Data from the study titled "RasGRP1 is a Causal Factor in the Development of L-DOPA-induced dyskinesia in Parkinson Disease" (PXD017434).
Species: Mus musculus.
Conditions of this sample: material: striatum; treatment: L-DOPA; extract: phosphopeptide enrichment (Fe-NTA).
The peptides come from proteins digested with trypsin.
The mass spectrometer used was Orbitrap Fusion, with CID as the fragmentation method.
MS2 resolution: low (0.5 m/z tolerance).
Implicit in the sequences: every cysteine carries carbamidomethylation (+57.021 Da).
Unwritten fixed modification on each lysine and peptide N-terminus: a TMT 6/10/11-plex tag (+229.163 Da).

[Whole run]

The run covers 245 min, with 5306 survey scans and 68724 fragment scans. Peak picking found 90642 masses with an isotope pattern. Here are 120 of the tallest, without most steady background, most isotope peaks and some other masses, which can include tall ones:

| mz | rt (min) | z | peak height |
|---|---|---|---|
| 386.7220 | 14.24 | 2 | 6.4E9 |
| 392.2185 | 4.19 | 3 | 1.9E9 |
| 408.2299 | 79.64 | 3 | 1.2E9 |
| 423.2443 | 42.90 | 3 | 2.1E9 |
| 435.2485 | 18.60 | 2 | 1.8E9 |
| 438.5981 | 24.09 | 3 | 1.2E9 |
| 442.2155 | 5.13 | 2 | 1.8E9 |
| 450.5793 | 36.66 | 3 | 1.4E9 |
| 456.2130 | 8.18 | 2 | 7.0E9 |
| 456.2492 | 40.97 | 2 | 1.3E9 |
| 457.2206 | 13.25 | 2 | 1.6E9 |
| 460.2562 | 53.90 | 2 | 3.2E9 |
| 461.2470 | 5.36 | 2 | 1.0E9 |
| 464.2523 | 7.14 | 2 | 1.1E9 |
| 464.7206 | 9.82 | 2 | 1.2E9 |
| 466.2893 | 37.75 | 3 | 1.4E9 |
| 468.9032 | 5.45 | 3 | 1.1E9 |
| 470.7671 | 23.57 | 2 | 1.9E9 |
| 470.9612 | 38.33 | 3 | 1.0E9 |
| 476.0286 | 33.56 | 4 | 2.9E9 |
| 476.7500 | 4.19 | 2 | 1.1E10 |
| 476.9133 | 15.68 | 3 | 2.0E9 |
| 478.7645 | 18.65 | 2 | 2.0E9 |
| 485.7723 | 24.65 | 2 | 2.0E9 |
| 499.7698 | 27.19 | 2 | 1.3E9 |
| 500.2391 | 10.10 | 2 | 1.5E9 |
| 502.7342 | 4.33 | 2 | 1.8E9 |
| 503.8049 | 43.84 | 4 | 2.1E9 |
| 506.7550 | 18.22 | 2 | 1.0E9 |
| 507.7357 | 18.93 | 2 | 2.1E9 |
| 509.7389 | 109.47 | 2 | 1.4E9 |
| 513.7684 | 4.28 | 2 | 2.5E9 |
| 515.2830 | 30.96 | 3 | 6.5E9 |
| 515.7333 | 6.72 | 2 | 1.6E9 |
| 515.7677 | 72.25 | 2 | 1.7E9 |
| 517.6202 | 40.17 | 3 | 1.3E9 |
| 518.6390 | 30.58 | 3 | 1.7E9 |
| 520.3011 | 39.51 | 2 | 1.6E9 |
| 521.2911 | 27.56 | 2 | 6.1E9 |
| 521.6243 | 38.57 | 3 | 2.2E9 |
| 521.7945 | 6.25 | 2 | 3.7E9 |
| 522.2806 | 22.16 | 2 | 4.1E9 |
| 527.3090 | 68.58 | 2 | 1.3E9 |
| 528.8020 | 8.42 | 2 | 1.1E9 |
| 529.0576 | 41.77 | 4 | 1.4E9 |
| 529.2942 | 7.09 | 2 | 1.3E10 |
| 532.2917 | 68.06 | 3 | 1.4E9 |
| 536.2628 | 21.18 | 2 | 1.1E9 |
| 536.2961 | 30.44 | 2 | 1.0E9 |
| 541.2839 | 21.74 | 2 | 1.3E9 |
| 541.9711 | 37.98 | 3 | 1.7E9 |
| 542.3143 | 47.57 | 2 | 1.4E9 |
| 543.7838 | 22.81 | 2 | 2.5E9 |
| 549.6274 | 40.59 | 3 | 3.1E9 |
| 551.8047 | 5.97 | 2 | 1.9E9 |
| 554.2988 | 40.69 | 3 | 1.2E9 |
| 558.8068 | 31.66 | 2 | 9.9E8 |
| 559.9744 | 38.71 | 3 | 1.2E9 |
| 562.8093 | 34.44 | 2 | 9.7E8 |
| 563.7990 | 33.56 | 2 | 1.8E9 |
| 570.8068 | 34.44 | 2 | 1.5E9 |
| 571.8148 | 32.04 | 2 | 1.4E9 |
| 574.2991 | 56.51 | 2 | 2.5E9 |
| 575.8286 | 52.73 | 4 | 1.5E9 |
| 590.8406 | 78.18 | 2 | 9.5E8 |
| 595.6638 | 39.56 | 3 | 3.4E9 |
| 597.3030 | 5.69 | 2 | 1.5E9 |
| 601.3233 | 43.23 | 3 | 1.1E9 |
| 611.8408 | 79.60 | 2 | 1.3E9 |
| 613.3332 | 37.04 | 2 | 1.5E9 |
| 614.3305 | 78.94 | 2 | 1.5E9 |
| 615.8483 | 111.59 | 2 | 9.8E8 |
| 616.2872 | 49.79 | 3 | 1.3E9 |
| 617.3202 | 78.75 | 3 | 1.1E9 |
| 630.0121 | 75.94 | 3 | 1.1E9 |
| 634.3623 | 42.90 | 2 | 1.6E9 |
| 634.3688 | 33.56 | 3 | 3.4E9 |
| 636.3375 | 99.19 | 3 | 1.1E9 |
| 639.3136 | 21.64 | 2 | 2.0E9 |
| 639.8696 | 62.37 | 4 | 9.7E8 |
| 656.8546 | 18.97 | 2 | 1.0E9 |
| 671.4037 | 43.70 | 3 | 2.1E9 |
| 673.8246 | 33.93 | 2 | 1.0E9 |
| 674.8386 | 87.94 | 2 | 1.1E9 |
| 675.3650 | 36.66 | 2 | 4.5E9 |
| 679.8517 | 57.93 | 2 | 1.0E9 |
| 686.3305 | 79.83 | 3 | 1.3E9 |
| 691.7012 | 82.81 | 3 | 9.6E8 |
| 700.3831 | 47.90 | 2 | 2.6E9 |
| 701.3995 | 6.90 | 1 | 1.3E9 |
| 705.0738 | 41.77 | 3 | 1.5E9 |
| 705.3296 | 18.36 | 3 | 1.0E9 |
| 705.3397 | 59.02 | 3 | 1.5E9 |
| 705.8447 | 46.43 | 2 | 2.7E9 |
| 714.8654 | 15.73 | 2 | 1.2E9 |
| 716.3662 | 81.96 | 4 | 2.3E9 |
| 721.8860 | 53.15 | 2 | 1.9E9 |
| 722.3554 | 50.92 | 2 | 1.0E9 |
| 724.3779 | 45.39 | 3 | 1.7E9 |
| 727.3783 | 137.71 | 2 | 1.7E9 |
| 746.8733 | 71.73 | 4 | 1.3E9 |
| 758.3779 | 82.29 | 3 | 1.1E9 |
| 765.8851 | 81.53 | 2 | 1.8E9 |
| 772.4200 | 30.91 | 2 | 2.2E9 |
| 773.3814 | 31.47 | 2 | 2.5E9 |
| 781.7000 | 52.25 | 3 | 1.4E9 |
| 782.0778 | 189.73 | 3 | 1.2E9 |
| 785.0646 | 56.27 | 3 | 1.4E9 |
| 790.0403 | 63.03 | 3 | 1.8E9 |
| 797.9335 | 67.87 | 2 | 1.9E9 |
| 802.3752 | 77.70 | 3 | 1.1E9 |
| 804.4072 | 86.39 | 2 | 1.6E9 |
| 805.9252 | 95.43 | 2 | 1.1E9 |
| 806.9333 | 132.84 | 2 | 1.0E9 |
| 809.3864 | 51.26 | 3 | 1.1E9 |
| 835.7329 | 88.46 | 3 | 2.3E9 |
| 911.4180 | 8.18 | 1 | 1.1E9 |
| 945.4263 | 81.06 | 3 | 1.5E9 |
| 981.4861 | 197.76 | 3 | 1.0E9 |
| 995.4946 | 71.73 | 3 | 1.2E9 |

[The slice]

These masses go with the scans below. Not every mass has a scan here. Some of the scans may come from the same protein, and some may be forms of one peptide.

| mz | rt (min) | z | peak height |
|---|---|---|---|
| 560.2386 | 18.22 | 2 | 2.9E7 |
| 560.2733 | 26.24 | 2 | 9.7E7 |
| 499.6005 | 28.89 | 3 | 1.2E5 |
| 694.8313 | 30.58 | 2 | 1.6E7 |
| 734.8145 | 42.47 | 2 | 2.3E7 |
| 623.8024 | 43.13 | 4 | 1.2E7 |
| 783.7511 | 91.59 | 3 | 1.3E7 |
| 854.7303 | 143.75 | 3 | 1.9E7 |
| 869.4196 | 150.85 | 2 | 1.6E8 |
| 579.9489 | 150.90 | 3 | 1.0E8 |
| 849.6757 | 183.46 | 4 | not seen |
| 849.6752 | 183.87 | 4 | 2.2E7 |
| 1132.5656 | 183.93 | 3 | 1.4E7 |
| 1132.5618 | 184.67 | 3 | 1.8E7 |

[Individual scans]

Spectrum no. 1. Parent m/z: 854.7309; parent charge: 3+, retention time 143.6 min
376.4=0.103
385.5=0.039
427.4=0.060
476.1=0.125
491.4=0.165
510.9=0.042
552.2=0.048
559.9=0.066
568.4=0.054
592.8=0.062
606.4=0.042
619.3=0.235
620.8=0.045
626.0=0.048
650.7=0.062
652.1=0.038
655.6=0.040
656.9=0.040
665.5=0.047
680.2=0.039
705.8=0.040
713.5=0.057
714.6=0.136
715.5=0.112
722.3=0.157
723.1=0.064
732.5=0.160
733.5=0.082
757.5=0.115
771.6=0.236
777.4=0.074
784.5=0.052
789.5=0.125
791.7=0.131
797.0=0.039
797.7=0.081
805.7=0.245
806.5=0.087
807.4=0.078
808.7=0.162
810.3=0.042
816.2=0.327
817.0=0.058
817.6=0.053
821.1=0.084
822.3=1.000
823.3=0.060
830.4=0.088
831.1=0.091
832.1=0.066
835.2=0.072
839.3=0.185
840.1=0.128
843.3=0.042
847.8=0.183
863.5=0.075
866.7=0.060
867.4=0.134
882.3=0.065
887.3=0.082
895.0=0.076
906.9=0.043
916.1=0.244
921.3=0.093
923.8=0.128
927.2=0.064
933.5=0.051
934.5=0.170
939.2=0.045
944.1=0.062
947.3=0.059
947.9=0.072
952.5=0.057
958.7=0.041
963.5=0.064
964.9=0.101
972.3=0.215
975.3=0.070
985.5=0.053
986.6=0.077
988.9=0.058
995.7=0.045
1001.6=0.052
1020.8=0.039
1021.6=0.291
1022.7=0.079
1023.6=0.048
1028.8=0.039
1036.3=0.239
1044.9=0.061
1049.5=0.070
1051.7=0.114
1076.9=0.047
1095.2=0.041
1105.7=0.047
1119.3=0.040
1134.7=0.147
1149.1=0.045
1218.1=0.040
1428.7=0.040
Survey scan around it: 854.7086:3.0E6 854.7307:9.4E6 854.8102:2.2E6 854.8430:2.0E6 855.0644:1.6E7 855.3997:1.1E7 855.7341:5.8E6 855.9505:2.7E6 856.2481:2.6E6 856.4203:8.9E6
Rank 1: SRS[+79.9663]LS[+79.9663]ESYELSSDLQDK
Conf.: 0.35
Close rivals: S[+79.9663]RSLS[+79.9663]ESYELSSDLQDK (confidence 0.30); S[+79.9663]RS[+79.9663]LSESYELSSDLQDK (confidence 0.10); S[+79.9663]RSLSES[+79.9663]YELSSDLQDK (confidence 0.05)
Too few site-determining ions to place the modification firmly.
What each peak is for the first candidate: y1 = 376.4 | y2 = 491.4 | y3 = 619.3 | y4 = 732.5 | y6 = 934.5 | y7 = 1021.6 | y8 = 1134.7 | y11++ = 757.5 | b6 = 1049.5 | b9 = 1428.7 | b10++ = 771.6 | b13++ = 916.1 | b14++ = 972.3 | y5-NH3 = 830.4 | b4-H3PO4 = 655.6 | b6-H3PO4++ = 476.1 | b10-H3PO4++ = 722.3 | b13-H3PO4++ = 867.4 | b14-H3PO4++ = 923.8 | b16-H3PO4++ = 1044.9 | precursor-H3PO4+++ = 822.3 | y4 isotope = 733.5 | y7 isotope = 1022.7

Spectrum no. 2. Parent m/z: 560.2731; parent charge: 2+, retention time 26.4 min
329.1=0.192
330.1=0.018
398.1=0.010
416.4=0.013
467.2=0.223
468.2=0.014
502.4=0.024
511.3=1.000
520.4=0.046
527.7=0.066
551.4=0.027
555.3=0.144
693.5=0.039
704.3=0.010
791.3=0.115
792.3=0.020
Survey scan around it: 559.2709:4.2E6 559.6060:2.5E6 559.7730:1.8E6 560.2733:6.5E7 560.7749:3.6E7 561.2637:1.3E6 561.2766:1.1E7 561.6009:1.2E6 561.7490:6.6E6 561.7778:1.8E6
Rank 1: PAS[+79.9663]PEPGR
Conf.: 0.45
Close rivals: ES[+79.9663]PPAPGR (confidence 0.10)
More than one peptide fits the precursor and some of the fragments.
What each peak is for the first candidate: y3 = 329.1 | y5 = 555.3 | b5 = 791.3 | b3-H3PO4 = 467.2 | b5-H3PO4 = 693.5 | precursor-H3PO4++ = 511.3 | precursor-H2O++ = 551.4 | b3-H3PO4 isotope = 468.2 | b5 isotope = 792.3

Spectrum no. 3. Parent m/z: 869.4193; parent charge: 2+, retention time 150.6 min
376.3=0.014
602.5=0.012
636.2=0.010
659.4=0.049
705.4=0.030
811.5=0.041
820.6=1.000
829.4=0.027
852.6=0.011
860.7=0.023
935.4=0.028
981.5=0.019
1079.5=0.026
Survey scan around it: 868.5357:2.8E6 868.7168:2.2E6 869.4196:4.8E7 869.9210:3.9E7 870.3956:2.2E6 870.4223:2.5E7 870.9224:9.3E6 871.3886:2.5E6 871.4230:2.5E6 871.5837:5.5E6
Rank 1: MQFS[+79.9663]FEGPEK
Conf.: 0.99
What each peak is: y1 = 376.3 | y4 = 659.4 | y6 = 935.4 | b6 = 1079.5 | b4-H3PO4 = 705.4 | b6-H3PO4 = 981.5 | precursor-H3PO4++ = 820.6 | precursor-H2O++ = 860.7

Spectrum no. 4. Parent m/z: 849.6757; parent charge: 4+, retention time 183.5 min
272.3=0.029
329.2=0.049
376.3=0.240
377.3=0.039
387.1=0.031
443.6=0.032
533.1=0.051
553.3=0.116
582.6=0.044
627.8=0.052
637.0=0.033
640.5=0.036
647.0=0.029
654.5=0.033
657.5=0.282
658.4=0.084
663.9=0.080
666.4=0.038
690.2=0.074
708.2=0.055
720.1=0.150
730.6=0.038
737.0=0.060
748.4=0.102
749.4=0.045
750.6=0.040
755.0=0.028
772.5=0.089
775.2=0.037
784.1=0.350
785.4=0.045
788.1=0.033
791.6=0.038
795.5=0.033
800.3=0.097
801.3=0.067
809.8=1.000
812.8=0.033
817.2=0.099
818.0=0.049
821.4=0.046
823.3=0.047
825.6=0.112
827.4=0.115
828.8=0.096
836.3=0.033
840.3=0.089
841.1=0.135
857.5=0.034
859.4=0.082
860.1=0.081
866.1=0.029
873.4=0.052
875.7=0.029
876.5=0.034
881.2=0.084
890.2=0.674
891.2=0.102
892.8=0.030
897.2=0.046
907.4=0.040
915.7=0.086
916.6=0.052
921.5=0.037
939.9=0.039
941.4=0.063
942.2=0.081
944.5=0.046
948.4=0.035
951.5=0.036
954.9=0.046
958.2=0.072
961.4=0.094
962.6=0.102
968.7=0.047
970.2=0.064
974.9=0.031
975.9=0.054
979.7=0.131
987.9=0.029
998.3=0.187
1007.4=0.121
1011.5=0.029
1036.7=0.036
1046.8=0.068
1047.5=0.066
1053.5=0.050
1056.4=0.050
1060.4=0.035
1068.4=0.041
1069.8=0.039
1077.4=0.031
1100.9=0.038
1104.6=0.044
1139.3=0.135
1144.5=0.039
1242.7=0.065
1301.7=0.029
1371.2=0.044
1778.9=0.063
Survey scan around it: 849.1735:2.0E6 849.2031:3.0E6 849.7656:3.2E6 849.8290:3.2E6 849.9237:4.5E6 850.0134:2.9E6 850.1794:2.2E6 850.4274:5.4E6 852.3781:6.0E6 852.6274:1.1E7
Rank 1: QVS[+79.9663]VTNDGSQLGALVPSECGDLSDPALK
Conf.: 0.50
Close rivals: QVSVT[+79.9663]NDGSQLGALVPSECGDLSDPALK (confidence 0.25); QVSVTNDGS[+79.9663]QLGALVPSECGDLSDPALK (confidence 0.10)
Too few site-determining ions to place the modification firmly.
What each peak is for the first candidate: y1 = 376.3 | y4 = 657.5 | y5 = 772.5 | y6 = 859.4 | y9 = 1144.5 | y13++ = 809.8 | y15++ = 915.7 | y17++ = 979.7 | b7 = 1053.5 | b11++ = 720.1 | b12++ = 748.4 | b13++ = 784.1 | b15 = 1778.9 | b15++ = 890.2 | y16-H2O++ = 942.2 | b6-NH3 = 921.5 | b14-H3PO4++ = 791.6 | b15-H2O++ = 881.2 | precursor-H3PO4++++ = 825.6 | y1 isotope = 377.3 | y4 isotope = 658.4

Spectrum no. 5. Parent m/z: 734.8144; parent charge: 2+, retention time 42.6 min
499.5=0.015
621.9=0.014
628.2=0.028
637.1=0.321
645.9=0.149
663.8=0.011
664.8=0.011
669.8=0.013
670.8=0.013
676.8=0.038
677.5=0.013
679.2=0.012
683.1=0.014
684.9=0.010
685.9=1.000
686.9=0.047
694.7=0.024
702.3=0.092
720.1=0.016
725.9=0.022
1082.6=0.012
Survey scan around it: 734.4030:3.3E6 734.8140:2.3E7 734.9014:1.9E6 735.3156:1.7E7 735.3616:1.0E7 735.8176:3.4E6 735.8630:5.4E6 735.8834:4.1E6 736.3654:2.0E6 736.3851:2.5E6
Rank 1: LRS[+79.9663]SMS[+79.9663]ENR
Conf.: 0.35
Close rivals: LRSS[+79.9663]MS[+79.9663]ENR (confidence 0.30); LRS[+79.9663]S[+79.9663]MSENR (confidence 0.25)
Too few site-determining ions to place the modification firmly.
What each peak is for the first candidate: b7-H3PO4 = 1082.6 | precursor-H3PO4++ = 685.9 | precursor-H2O++ = 725.9

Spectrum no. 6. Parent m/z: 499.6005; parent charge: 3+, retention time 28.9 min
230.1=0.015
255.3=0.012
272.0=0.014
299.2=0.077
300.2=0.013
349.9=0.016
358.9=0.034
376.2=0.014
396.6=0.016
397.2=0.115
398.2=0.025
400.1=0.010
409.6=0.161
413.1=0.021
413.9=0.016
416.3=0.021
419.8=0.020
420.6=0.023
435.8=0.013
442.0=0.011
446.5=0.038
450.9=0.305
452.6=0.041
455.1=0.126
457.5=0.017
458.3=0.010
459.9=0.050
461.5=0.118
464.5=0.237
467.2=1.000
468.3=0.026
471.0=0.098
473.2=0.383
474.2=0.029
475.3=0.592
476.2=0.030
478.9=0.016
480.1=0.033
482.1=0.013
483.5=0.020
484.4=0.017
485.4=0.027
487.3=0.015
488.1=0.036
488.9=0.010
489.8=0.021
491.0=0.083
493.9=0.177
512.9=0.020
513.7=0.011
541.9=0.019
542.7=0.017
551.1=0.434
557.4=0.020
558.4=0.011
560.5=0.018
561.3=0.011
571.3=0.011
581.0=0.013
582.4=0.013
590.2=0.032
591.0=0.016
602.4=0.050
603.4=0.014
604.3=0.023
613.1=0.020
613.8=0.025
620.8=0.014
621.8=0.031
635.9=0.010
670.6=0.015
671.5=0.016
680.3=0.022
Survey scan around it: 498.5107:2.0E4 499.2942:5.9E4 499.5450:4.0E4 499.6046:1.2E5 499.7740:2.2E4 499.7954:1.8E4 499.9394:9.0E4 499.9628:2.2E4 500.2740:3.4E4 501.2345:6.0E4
Rank 1: SLGGQQGS[+79.9663]PK
Conf.: 0.75
What each peak is: y2 = 473.2 | y8-H3PO4++ = 485.4 | precursor-H3PO4+++ = 467.2 | precursor-H2O+++ = 493.9 | y2 isotope = 474.2

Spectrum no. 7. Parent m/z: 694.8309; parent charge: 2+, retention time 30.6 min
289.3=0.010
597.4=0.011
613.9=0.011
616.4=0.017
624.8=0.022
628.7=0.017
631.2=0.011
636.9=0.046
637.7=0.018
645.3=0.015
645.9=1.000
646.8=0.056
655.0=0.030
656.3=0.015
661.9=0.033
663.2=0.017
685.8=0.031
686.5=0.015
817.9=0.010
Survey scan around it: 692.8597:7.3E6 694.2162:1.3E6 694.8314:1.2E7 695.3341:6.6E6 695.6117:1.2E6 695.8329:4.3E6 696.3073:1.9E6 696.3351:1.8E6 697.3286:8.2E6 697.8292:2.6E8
Rank 1: LRSSMS[+79.9663]ENR
Conf.: 0.25
Close rivals: LRSS[+79.9663]MSENR (confidence 0.15); LRS[+79.9663]SMSENR (confidence 0.15)
Too few site-determining ions to place the modification firmly.
What each peak is for the first candidate: precursor-H3PO4++ = 645.9 | precursor-H2O++ = 685.8

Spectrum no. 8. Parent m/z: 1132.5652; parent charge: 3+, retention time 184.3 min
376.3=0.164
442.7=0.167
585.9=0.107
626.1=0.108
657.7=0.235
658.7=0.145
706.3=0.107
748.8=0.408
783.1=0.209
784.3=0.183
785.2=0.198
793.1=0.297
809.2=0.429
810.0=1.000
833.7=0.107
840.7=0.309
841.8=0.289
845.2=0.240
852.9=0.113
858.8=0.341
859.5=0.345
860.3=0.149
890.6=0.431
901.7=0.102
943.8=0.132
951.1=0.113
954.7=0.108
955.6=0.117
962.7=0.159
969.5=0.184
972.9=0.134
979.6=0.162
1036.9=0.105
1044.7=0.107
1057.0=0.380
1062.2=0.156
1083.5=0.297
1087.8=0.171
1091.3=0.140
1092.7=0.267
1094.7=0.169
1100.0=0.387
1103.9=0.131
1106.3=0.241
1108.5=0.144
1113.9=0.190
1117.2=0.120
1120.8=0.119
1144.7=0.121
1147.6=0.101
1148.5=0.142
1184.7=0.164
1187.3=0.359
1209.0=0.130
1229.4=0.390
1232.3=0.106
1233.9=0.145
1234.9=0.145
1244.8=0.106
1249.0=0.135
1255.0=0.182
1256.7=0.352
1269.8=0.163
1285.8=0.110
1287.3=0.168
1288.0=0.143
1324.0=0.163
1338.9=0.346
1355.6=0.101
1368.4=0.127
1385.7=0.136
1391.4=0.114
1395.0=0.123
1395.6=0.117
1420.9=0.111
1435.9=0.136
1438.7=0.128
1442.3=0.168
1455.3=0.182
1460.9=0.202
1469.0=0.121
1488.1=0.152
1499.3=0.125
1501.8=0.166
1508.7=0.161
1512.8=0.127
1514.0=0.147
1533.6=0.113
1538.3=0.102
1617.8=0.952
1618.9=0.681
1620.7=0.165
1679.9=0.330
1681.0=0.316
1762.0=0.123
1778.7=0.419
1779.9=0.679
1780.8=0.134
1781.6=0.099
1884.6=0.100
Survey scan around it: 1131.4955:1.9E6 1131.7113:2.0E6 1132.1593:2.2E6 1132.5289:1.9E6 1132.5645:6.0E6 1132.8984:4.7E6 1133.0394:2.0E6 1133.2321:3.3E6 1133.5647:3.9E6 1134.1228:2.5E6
Rank 1: QVS[+79.9663]VTNDGSQLGALVPSECGDLSDPALK
Conf.: 0.50
Close rivals: QVSVT[+79.9663]NDGSQLGALVPSECGDLSDPALK (confidence 0.30); QVSVTNDGS[+79.9663]QLGALVPSECGDLSDPALK (confidence 0.15)
Too few site-determining ions to place the modification firmly.
What each peak is for the first candidate: y1 = 376.3 | y6 = 859.5 | y9 = 1144.7 | y13 = 1617.8 | y14++ = 858.8 | y16++ = 951.1 | y17++ = 979.6 | y22++ = 1229.4 | b11 = 1438.7 | b14 = 1679.9 | b14++ = 840.7 | b15 = 1778.7 | y7-H2O = 954.7 | b4-NH3 = 706.3 | b20-H3PO4++ = 1106.3 | b27-H2O++ = 1501.8 | b7-H3PO4 or y7-NH3 = 955.6 | precursor-H3PO4+++ = 1100.0 | y13 isotope = 1618.9 | b14 isotope = 1681.0

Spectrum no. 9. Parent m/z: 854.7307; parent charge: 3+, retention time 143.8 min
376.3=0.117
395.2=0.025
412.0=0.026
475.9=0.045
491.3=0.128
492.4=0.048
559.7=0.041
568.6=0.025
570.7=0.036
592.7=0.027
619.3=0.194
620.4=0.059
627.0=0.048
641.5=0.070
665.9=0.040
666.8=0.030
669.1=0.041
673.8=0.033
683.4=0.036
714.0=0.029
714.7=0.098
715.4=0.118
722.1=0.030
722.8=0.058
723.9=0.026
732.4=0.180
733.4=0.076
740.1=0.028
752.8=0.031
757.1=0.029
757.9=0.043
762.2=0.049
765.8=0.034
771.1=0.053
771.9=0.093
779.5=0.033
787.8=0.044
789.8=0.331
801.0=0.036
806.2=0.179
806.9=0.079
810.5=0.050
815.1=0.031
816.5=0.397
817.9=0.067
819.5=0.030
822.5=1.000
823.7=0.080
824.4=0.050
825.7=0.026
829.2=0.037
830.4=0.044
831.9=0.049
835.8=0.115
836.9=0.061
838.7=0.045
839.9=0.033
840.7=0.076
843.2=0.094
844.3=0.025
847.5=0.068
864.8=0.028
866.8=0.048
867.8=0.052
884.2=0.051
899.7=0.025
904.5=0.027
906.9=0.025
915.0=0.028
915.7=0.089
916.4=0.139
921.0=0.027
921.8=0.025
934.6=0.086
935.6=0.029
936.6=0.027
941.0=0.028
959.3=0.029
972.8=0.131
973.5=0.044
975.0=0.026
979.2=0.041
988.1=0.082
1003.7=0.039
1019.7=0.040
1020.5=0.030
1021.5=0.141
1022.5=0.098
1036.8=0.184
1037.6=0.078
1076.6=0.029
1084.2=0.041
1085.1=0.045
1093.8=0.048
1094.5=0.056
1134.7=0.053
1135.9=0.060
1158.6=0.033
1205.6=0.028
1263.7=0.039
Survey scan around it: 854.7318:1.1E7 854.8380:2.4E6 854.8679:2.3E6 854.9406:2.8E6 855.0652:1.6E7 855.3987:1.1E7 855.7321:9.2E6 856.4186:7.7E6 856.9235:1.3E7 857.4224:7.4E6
Rank 1: SRS[+79.9663]LS[+79.9663]ESYELSSDLQDK
Conf.: 0.30
Close rivals: S[+79.9663]RSLS[+79.9663]ESYELSSDLQDK (confidence 0.20); S[+79.9663]RS[+79.9663]LSESYELSSDLQDK (confidence 0.10); SRSLS[+79.9663]ES[+79.9663]YELSSDLQDK (confidence 0.10)
Too few site-determining ions to place the modification firmly.
What each peak is for the first candidate: y1 = 376.3 | y2 = 491.3 | y3 = 619.3 | y4 = 732.4 | y5 = 847.5 | y6 = 934.6 | y7 = 1021.5 | y8 = 1134.7 | b9++ = 714.7 | b13++ = 915.7 | b14++ = 972.8 | y4-NH3 = 715.4 | b9-H3PO4++ = 665.9 | b11-H3PO4++ = 765.8 | y2 isotope = 492.4 | y3 isotope = 620.4 | y4 isotope = 733.4 | y6 isotope = 935.6 | y7 isotope = 1022.5

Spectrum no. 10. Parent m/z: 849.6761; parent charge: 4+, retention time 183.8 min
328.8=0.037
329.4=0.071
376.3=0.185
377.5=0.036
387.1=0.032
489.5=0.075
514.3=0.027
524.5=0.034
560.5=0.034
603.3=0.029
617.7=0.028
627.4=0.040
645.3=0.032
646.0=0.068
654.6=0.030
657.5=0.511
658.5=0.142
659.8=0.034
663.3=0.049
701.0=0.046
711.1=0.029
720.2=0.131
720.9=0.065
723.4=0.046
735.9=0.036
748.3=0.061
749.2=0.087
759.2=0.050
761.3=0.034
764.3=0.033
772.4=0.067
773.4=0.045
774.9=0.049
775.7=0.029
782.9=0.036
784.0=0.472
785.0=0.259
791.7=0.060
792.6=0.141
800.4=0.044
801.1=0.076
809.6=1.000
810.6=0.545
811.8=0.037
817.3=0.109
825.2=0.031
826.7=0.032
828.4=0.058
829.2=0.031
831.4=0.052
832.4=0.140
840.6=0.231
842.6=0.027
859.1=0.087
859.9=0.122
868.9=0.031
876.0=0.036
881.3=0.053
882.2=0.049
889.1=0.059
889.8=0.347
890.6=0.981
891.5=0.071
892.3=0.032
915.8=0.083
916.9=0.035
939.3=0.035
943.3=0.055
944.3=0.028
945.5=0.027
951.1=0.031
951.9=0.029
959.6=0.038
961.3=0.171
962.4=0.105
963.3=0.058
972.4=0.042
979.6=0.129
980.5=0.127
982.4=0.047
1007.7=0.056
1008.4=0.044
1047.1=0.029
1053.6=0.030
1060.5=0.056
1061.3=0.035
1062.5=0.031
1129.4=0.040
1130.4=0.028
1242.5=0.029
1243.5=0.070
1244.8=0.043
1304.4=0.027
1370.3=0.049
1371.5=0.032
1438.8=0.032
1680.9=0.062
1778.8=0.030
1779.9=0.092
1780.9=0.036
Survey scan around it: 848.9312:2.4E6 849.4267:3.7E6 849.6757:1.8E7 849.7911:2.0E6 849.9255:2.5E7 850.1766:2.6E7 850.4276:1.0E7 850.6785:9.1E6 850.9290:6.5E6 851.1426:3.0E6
Rank 1: QVS[+79.9663]VTNDGSQLGALVPSECGDLSDPALK
Conf.: 0.75
Close rivals: QVSVT[+79.9663]NDGSQLGALVPSECGDLSDPALK (confidence 0.10); QVSVTNDGS[+79.9663]QLGALVPSECGDLSDPALK (confidence 0.10)
Too few site-determining ions to place the modification firmly.
What each peak is for the first candidate: y1 = 376.3 | y2 = 489.5 | y3 = 560.5 | y4 = 657.5 | y13++ = 809.6 | y14++ = 859.1 | y15++ = 915.8 | y16++ = 951.1 | y17++ = 979.6 | b4 = 723.4 | b7 = 1053.6 | b11 = 1438.8 | b11++ = 720.2 | b13++ = 784.0 | b15 = 1778.8 | y6-NH3 = 842.6 | b14-H3PO4++ = 791.7 | b15-H3PO4 = 1680.9 | b14++ or b6-H3PO4 = 840.6 | b16-H3PO4++ or b15++ = 889.8 | y1 isotope = 377.5 | y4 isotope = 658.5

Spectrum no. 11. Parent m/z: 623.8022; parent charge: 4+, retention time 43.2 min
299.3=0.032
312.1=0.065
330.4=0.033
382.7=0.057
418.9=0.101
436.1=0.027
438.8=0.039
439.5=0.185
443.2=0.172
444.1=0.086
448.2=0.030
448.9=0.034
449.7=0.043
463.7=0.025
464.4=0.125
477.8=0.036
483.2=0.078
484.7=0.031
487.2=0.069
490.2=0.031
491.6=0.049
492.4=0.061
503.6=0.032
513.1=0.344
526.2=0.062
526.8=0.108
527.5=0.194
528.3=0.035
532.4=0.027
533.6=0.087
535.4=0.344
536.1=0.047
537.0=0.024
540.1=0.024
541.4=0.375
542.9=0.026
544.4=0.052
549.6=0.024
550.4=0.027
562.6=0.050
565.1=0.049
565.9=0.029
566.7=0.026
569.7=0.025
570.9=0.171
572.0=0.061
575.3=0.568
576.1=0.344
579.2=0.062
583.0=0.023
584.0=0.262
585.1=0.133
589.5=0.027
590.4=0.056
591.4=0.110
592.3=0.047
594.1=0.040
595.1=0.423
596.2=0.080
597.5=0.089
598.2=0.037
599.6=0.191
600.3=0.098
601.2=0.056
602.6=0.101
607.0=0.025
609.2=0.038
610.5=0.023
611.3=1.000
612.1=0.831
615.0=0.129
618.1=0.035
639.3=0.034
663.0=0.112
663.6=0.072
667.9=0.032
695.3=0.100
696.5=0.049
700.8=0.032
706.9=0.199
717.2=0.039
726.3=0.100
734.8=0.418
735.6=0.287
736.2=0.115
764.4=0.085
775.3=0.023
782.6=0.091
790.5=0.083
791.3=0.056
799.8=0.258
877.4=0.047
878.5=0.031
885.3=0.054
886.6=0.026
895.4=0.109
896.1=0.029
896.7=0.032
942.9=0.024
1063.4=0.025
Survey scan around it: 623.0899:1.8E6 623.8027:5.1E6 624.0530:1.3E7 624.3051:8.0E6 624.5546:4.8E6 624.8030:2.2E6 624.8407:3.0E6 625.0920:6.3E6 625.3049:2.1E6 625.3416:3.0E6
Rank 1: AQS[+79.9663]VSLEGSAPSPSPTHTHHR
Conf.: 0.95
What each peak is: y2 = 312.1 | y4 = 550.4 | y7++ = 443.2 | y9++ = 535.4 | y11+++ = 418.9 | y12++ = 663.0 | y14++ = 734.8 | y15++ = 799.8 | y15+++ = 533.6 | y17+++ = 600.3 | b4 = 695.3 | b6 = 895.4 | b8++ = 541.4 | y15-H2O++ = 790.5 | b5-H2O = 764.4 | b10-H2O++ = 611.3 | precursor-H3PO4++++ = 599.6

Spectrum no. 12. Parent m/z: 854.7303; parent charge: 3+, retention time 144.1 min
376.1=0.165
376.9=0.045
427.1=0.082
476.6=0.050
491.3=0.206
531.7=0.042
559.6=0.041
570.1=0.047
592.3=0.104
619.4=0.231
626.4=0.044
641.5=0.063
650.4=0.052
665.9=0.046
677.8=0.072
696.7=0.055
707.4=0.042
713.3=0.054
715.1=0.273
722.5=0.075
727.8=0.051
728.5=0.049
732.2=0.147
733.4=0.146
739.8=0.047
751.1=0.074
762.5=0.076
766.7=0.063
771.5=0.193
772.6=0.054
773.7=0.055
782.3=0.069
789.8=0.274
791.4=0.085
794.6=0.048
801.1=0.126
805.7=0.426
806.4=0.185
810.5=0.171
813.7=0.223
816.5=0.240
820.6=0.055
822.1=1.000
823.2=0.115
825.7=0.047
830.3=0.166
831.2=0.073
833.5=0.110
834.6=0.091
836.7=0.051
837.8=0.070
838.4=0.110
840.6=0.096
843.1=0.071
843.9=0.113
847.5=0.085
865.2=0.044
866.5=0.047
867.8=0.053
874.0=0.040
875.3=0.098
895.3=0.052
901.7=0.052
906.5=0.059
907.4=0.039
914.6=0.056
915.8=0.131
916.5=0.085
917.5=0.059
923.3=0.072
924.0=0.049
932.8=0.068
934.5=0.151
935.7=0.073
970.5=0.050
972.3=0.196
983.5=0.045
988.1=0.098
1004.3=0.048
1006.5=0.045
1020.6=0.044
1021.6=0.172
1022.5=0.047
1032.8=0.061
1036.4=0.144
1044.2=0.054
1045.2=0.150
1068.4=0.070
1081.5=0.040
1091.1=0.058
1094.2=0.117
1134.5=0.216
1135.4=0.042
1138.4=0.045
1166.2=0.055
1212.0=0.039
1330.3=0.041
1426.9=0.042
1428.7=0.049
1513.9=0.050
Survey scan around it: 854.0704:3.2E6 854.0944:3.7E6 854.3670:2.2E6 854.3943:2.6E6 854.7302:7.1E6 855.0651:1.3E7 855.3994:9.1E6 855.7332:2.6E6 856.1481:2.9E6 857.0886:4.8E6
Rank 1: S[+79.9663]RSLS[+79.9663]ESYELSSDLQDK
Conf.: 0.25
Close rivals: S[+79.9663]RSLSES[+79.9663]YELSSDLQDK (confidence 0.25); S[+79.9663]RS[+79.9663]LSESYELSSDLQDK (confidence 0.10); SRS[+79.9663]LSES[+79.9663]YELSSDLQDK (confidence 0.10)
Too few site-determining ions to place the modification firmly.
What each peak is for the first candidate: y1 = 376.1 | y2 = 491.3 | y3 = 619.4 | y5 = 847.5 | y6 = 934.5 | y7 = 1021.6 | y8 = 1134.5 | y10 = 1426.9 | b8++ = 650.4 | b9 = 1428.7 | b9++ = 715.1 | b10++ = 771.5 | b13++ = 915.8 | b14++ = 972.3 | b15++ = 1036.4 | b16++ = 1094.2 | b9-H3PO4++ = 665.9 | b10-H3PO4++ = 722.5 | b11-H2O++ = 805.7 | b14-H3PO4++ = 923.3 | b16-H3PO4++ = 1045.2 | y7 isotope = 1022.5 | y8 isotope = 1135.4

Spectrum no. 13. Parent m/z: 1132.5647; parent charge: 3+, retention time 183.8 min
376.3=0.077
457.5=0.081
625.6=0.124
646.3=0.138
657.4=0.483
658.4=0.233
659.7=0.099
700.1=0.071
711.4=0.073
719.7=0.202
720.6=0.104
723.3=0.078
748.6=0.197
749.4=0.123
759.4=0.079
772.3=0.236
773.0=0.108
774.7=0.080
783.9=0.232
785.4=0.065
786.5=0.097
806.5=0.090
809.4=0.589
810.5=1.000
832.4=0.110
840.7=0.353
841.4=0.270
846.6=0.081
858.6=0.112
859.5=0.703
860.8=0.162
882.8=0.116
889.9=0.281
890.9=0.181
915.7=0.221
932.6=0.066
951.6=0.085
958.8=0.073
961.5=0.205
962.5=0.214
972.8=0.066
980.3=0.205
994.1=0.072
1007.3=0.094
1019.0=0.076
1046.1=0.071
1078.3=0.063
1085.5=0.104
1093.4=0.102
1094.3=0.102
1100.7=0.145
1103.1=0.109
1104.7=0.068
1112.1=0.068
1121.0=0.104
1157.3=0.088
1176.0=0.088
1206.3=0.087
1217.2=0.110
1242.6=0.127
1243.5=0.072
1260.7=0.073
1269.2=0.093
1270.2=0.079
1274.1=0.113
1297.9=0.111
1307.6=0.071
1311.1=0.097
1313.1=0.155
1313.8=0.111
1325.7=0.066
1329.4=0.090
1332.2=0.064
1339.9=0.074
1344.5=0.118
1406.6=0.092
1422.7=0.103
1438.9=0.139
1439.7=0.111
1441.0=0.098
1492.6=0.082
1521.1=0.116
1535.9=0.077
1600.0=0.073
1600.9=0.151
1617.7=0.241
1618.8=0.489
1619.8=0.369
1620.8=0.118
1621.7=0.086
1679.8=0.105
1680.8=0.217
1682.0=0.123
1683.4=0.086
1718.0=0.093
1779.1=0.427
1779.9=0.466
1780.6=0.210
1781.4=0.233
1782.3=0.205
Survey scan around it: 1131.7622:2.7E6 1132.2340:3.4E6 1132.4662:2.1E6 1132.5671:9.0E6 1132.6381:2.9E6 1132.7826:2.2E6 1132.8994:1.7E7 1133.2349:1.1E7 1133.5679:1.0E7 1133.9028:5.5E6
Rank 1: QVS[+79.9663]VTNDGSQLGALVPSECGDLSDPALK
Conf.: 0.85
Close rivals: QVSVT[+79.9663]NDGSQLGALVPSECGDLSDPALK (confidence 0.10)
Too few site-determining ions to place the modification firmly.
What each peak is for the first candidate: y1 = 376.3 | y4 = 657.4 | y5 = 772.3 | y6 = 859.5 | y13 = 1617.7 | y13++ = 809.4 | y15++ = 915.7 | b4 = 723.3 | b10 = 1325.7 | b14 = 1679.8 | b14++ = 840.7 | b15 = 1779.1 | b22++ = 1269.2 | b8-NH3 = 1093.4 | b10-H2O = 1307.6 | b15-H3PO4 = 1680.8 | y6-H2O or b15-H3PO4++ = 841.4 | b15++ or b16-H3PO4++ = 889.9 | y4 isotope = 658.4 | b15 isotope = 1779.9

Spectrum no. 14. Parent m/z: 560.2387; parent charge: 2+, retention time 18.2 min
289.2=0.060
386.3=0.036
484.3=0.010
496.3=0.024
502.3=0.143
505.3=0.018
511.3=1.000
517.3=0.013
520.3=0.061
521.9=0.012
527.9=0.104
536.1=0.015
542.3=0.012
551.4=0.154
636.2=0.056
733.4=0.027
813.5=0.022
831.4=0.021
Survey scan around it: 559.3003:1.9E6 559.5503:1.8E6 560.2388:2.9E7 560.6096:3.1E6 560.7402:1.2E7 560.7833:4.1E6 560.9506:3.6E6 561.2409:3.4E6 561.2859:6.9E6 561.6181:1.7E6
Rank 1: SS[+79.9663]MSENR
Conf.: 0.60
Close rivals: S[+79.9663]SMSENR (confidence 0.40)
Too few site-determining ions to place the modification firmly.
What each peak is for the first candidate: y2 = 289.2 | y5 = 636.2 | b2 = 484.3 | b5 = 831.4 | b2-H3PO4 = 386.3 | b3-H3PO4 = 517.3 | b5-H3PO4 = 733.4 | b5-H2O = 813.5 | precursor-H3PO4++ = 511.3 | precursor-H2O++ = 551.4

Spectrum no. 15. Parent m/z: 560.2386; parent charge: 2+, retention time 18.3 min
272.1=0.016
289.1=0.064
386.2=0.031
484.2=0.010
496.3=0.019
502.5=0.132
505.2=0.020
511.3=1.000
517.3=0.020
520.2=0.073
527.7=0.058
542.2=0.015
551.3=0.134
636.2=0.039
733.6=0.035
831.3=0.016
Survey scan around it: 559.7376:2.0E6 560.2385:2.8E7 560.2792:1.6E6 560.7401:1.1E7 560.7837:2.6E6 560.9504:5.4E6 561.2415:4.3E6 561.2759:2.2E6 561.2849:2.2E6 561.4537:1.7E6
Rank 1: SS[+79.9663]MSENR
Conf.: 0.55
Close rivals: S[+79.9663]SMSENR (confidence 0.45)
Too few site-determining ions to place the modification firmly.
What each peak is for the first candidate: y2 = 289.1 | y5 = 636.2 | b2 = 484.2 | b5 = 831.3 | y2-NH3 = 272.1 | b2-H3PO4 = 386.2 | b3-H3PO4 = 517.3 | precursor-H3PO4++ = 511.3 | precursor-H2O++ = 551.3

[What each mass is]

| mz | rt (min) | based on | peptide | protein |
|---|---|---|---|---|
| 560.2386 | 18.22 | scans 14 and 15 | SS[+79.9663]MSENR (site uncertain) | Iqsec1 |
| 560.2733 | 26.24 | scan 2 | PAS[+79.9663]PEPGR (only a guess) | - |
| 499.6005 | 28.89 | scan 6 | SLGGQQGS[+79.9663]PK (uncertain) | Iqsec1, if the peptide is right |
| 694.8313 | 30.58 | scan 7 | LRSSMS[+79.9663]ENR (only a guess) | Iqsec1, if the peptide is right |
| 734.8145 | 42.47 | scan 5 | LRS[+79.9663]SMS[+79.9663]ENR (site uncertain) | Iqsec1 |
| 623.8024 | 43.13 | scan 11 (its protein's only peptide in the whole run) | AQS[+79.9663]VSLEGSAPSPSPTHTHHR | Rasgrp2 (rests on one peptide) |
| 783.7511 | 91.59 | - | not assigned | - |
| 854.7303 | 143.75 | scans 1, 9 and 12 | SRS[+79.9663]LS[+79.9663]ESYELSSDLQDK (only a guess) | Iqsec1, if the peptide is right |
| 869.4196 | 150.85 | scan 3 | MQFS[+79.9663]FEGPEK | Iqsec1 |
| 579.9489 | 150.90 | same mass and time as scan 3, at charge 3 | MQFS[+79.9663]FEGPEK | Iqsec1 |
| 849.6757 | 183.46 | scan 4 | QVS[+79.9663]VTNDGSQLGALVPSECGDLSDPALK (site uncertain) | Iqsec1 |
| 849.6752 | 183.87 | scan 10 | QVS[+79.9663]VTNDGSQLGALVPSECGDLSDPALK (site uncertain) | Iqsec1 |
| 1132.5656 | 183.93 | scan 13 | QVS[+79.9663]VTNDGSQLGALVPSECGDLSDPALK (site uncertain) | Iqsec1 |
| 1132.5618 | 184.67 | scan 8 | QVS[+79.9663]VTNDGSQLGALVPSECGDLSDPALK (site uncertain) | Iqsec1 |

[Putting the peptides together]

- Scans 3, 4, 5, 8, 10, 13, 14 and 15: 4 peptides of IQ motif and SEC7 domain-containing protein 1 (Iqsec1, Q8R0S2). These scans cover residues 156-164, 176-185 and 195-222 of its 961 residues. Scans 1, 6, 7, 9 and 12 may belong here too.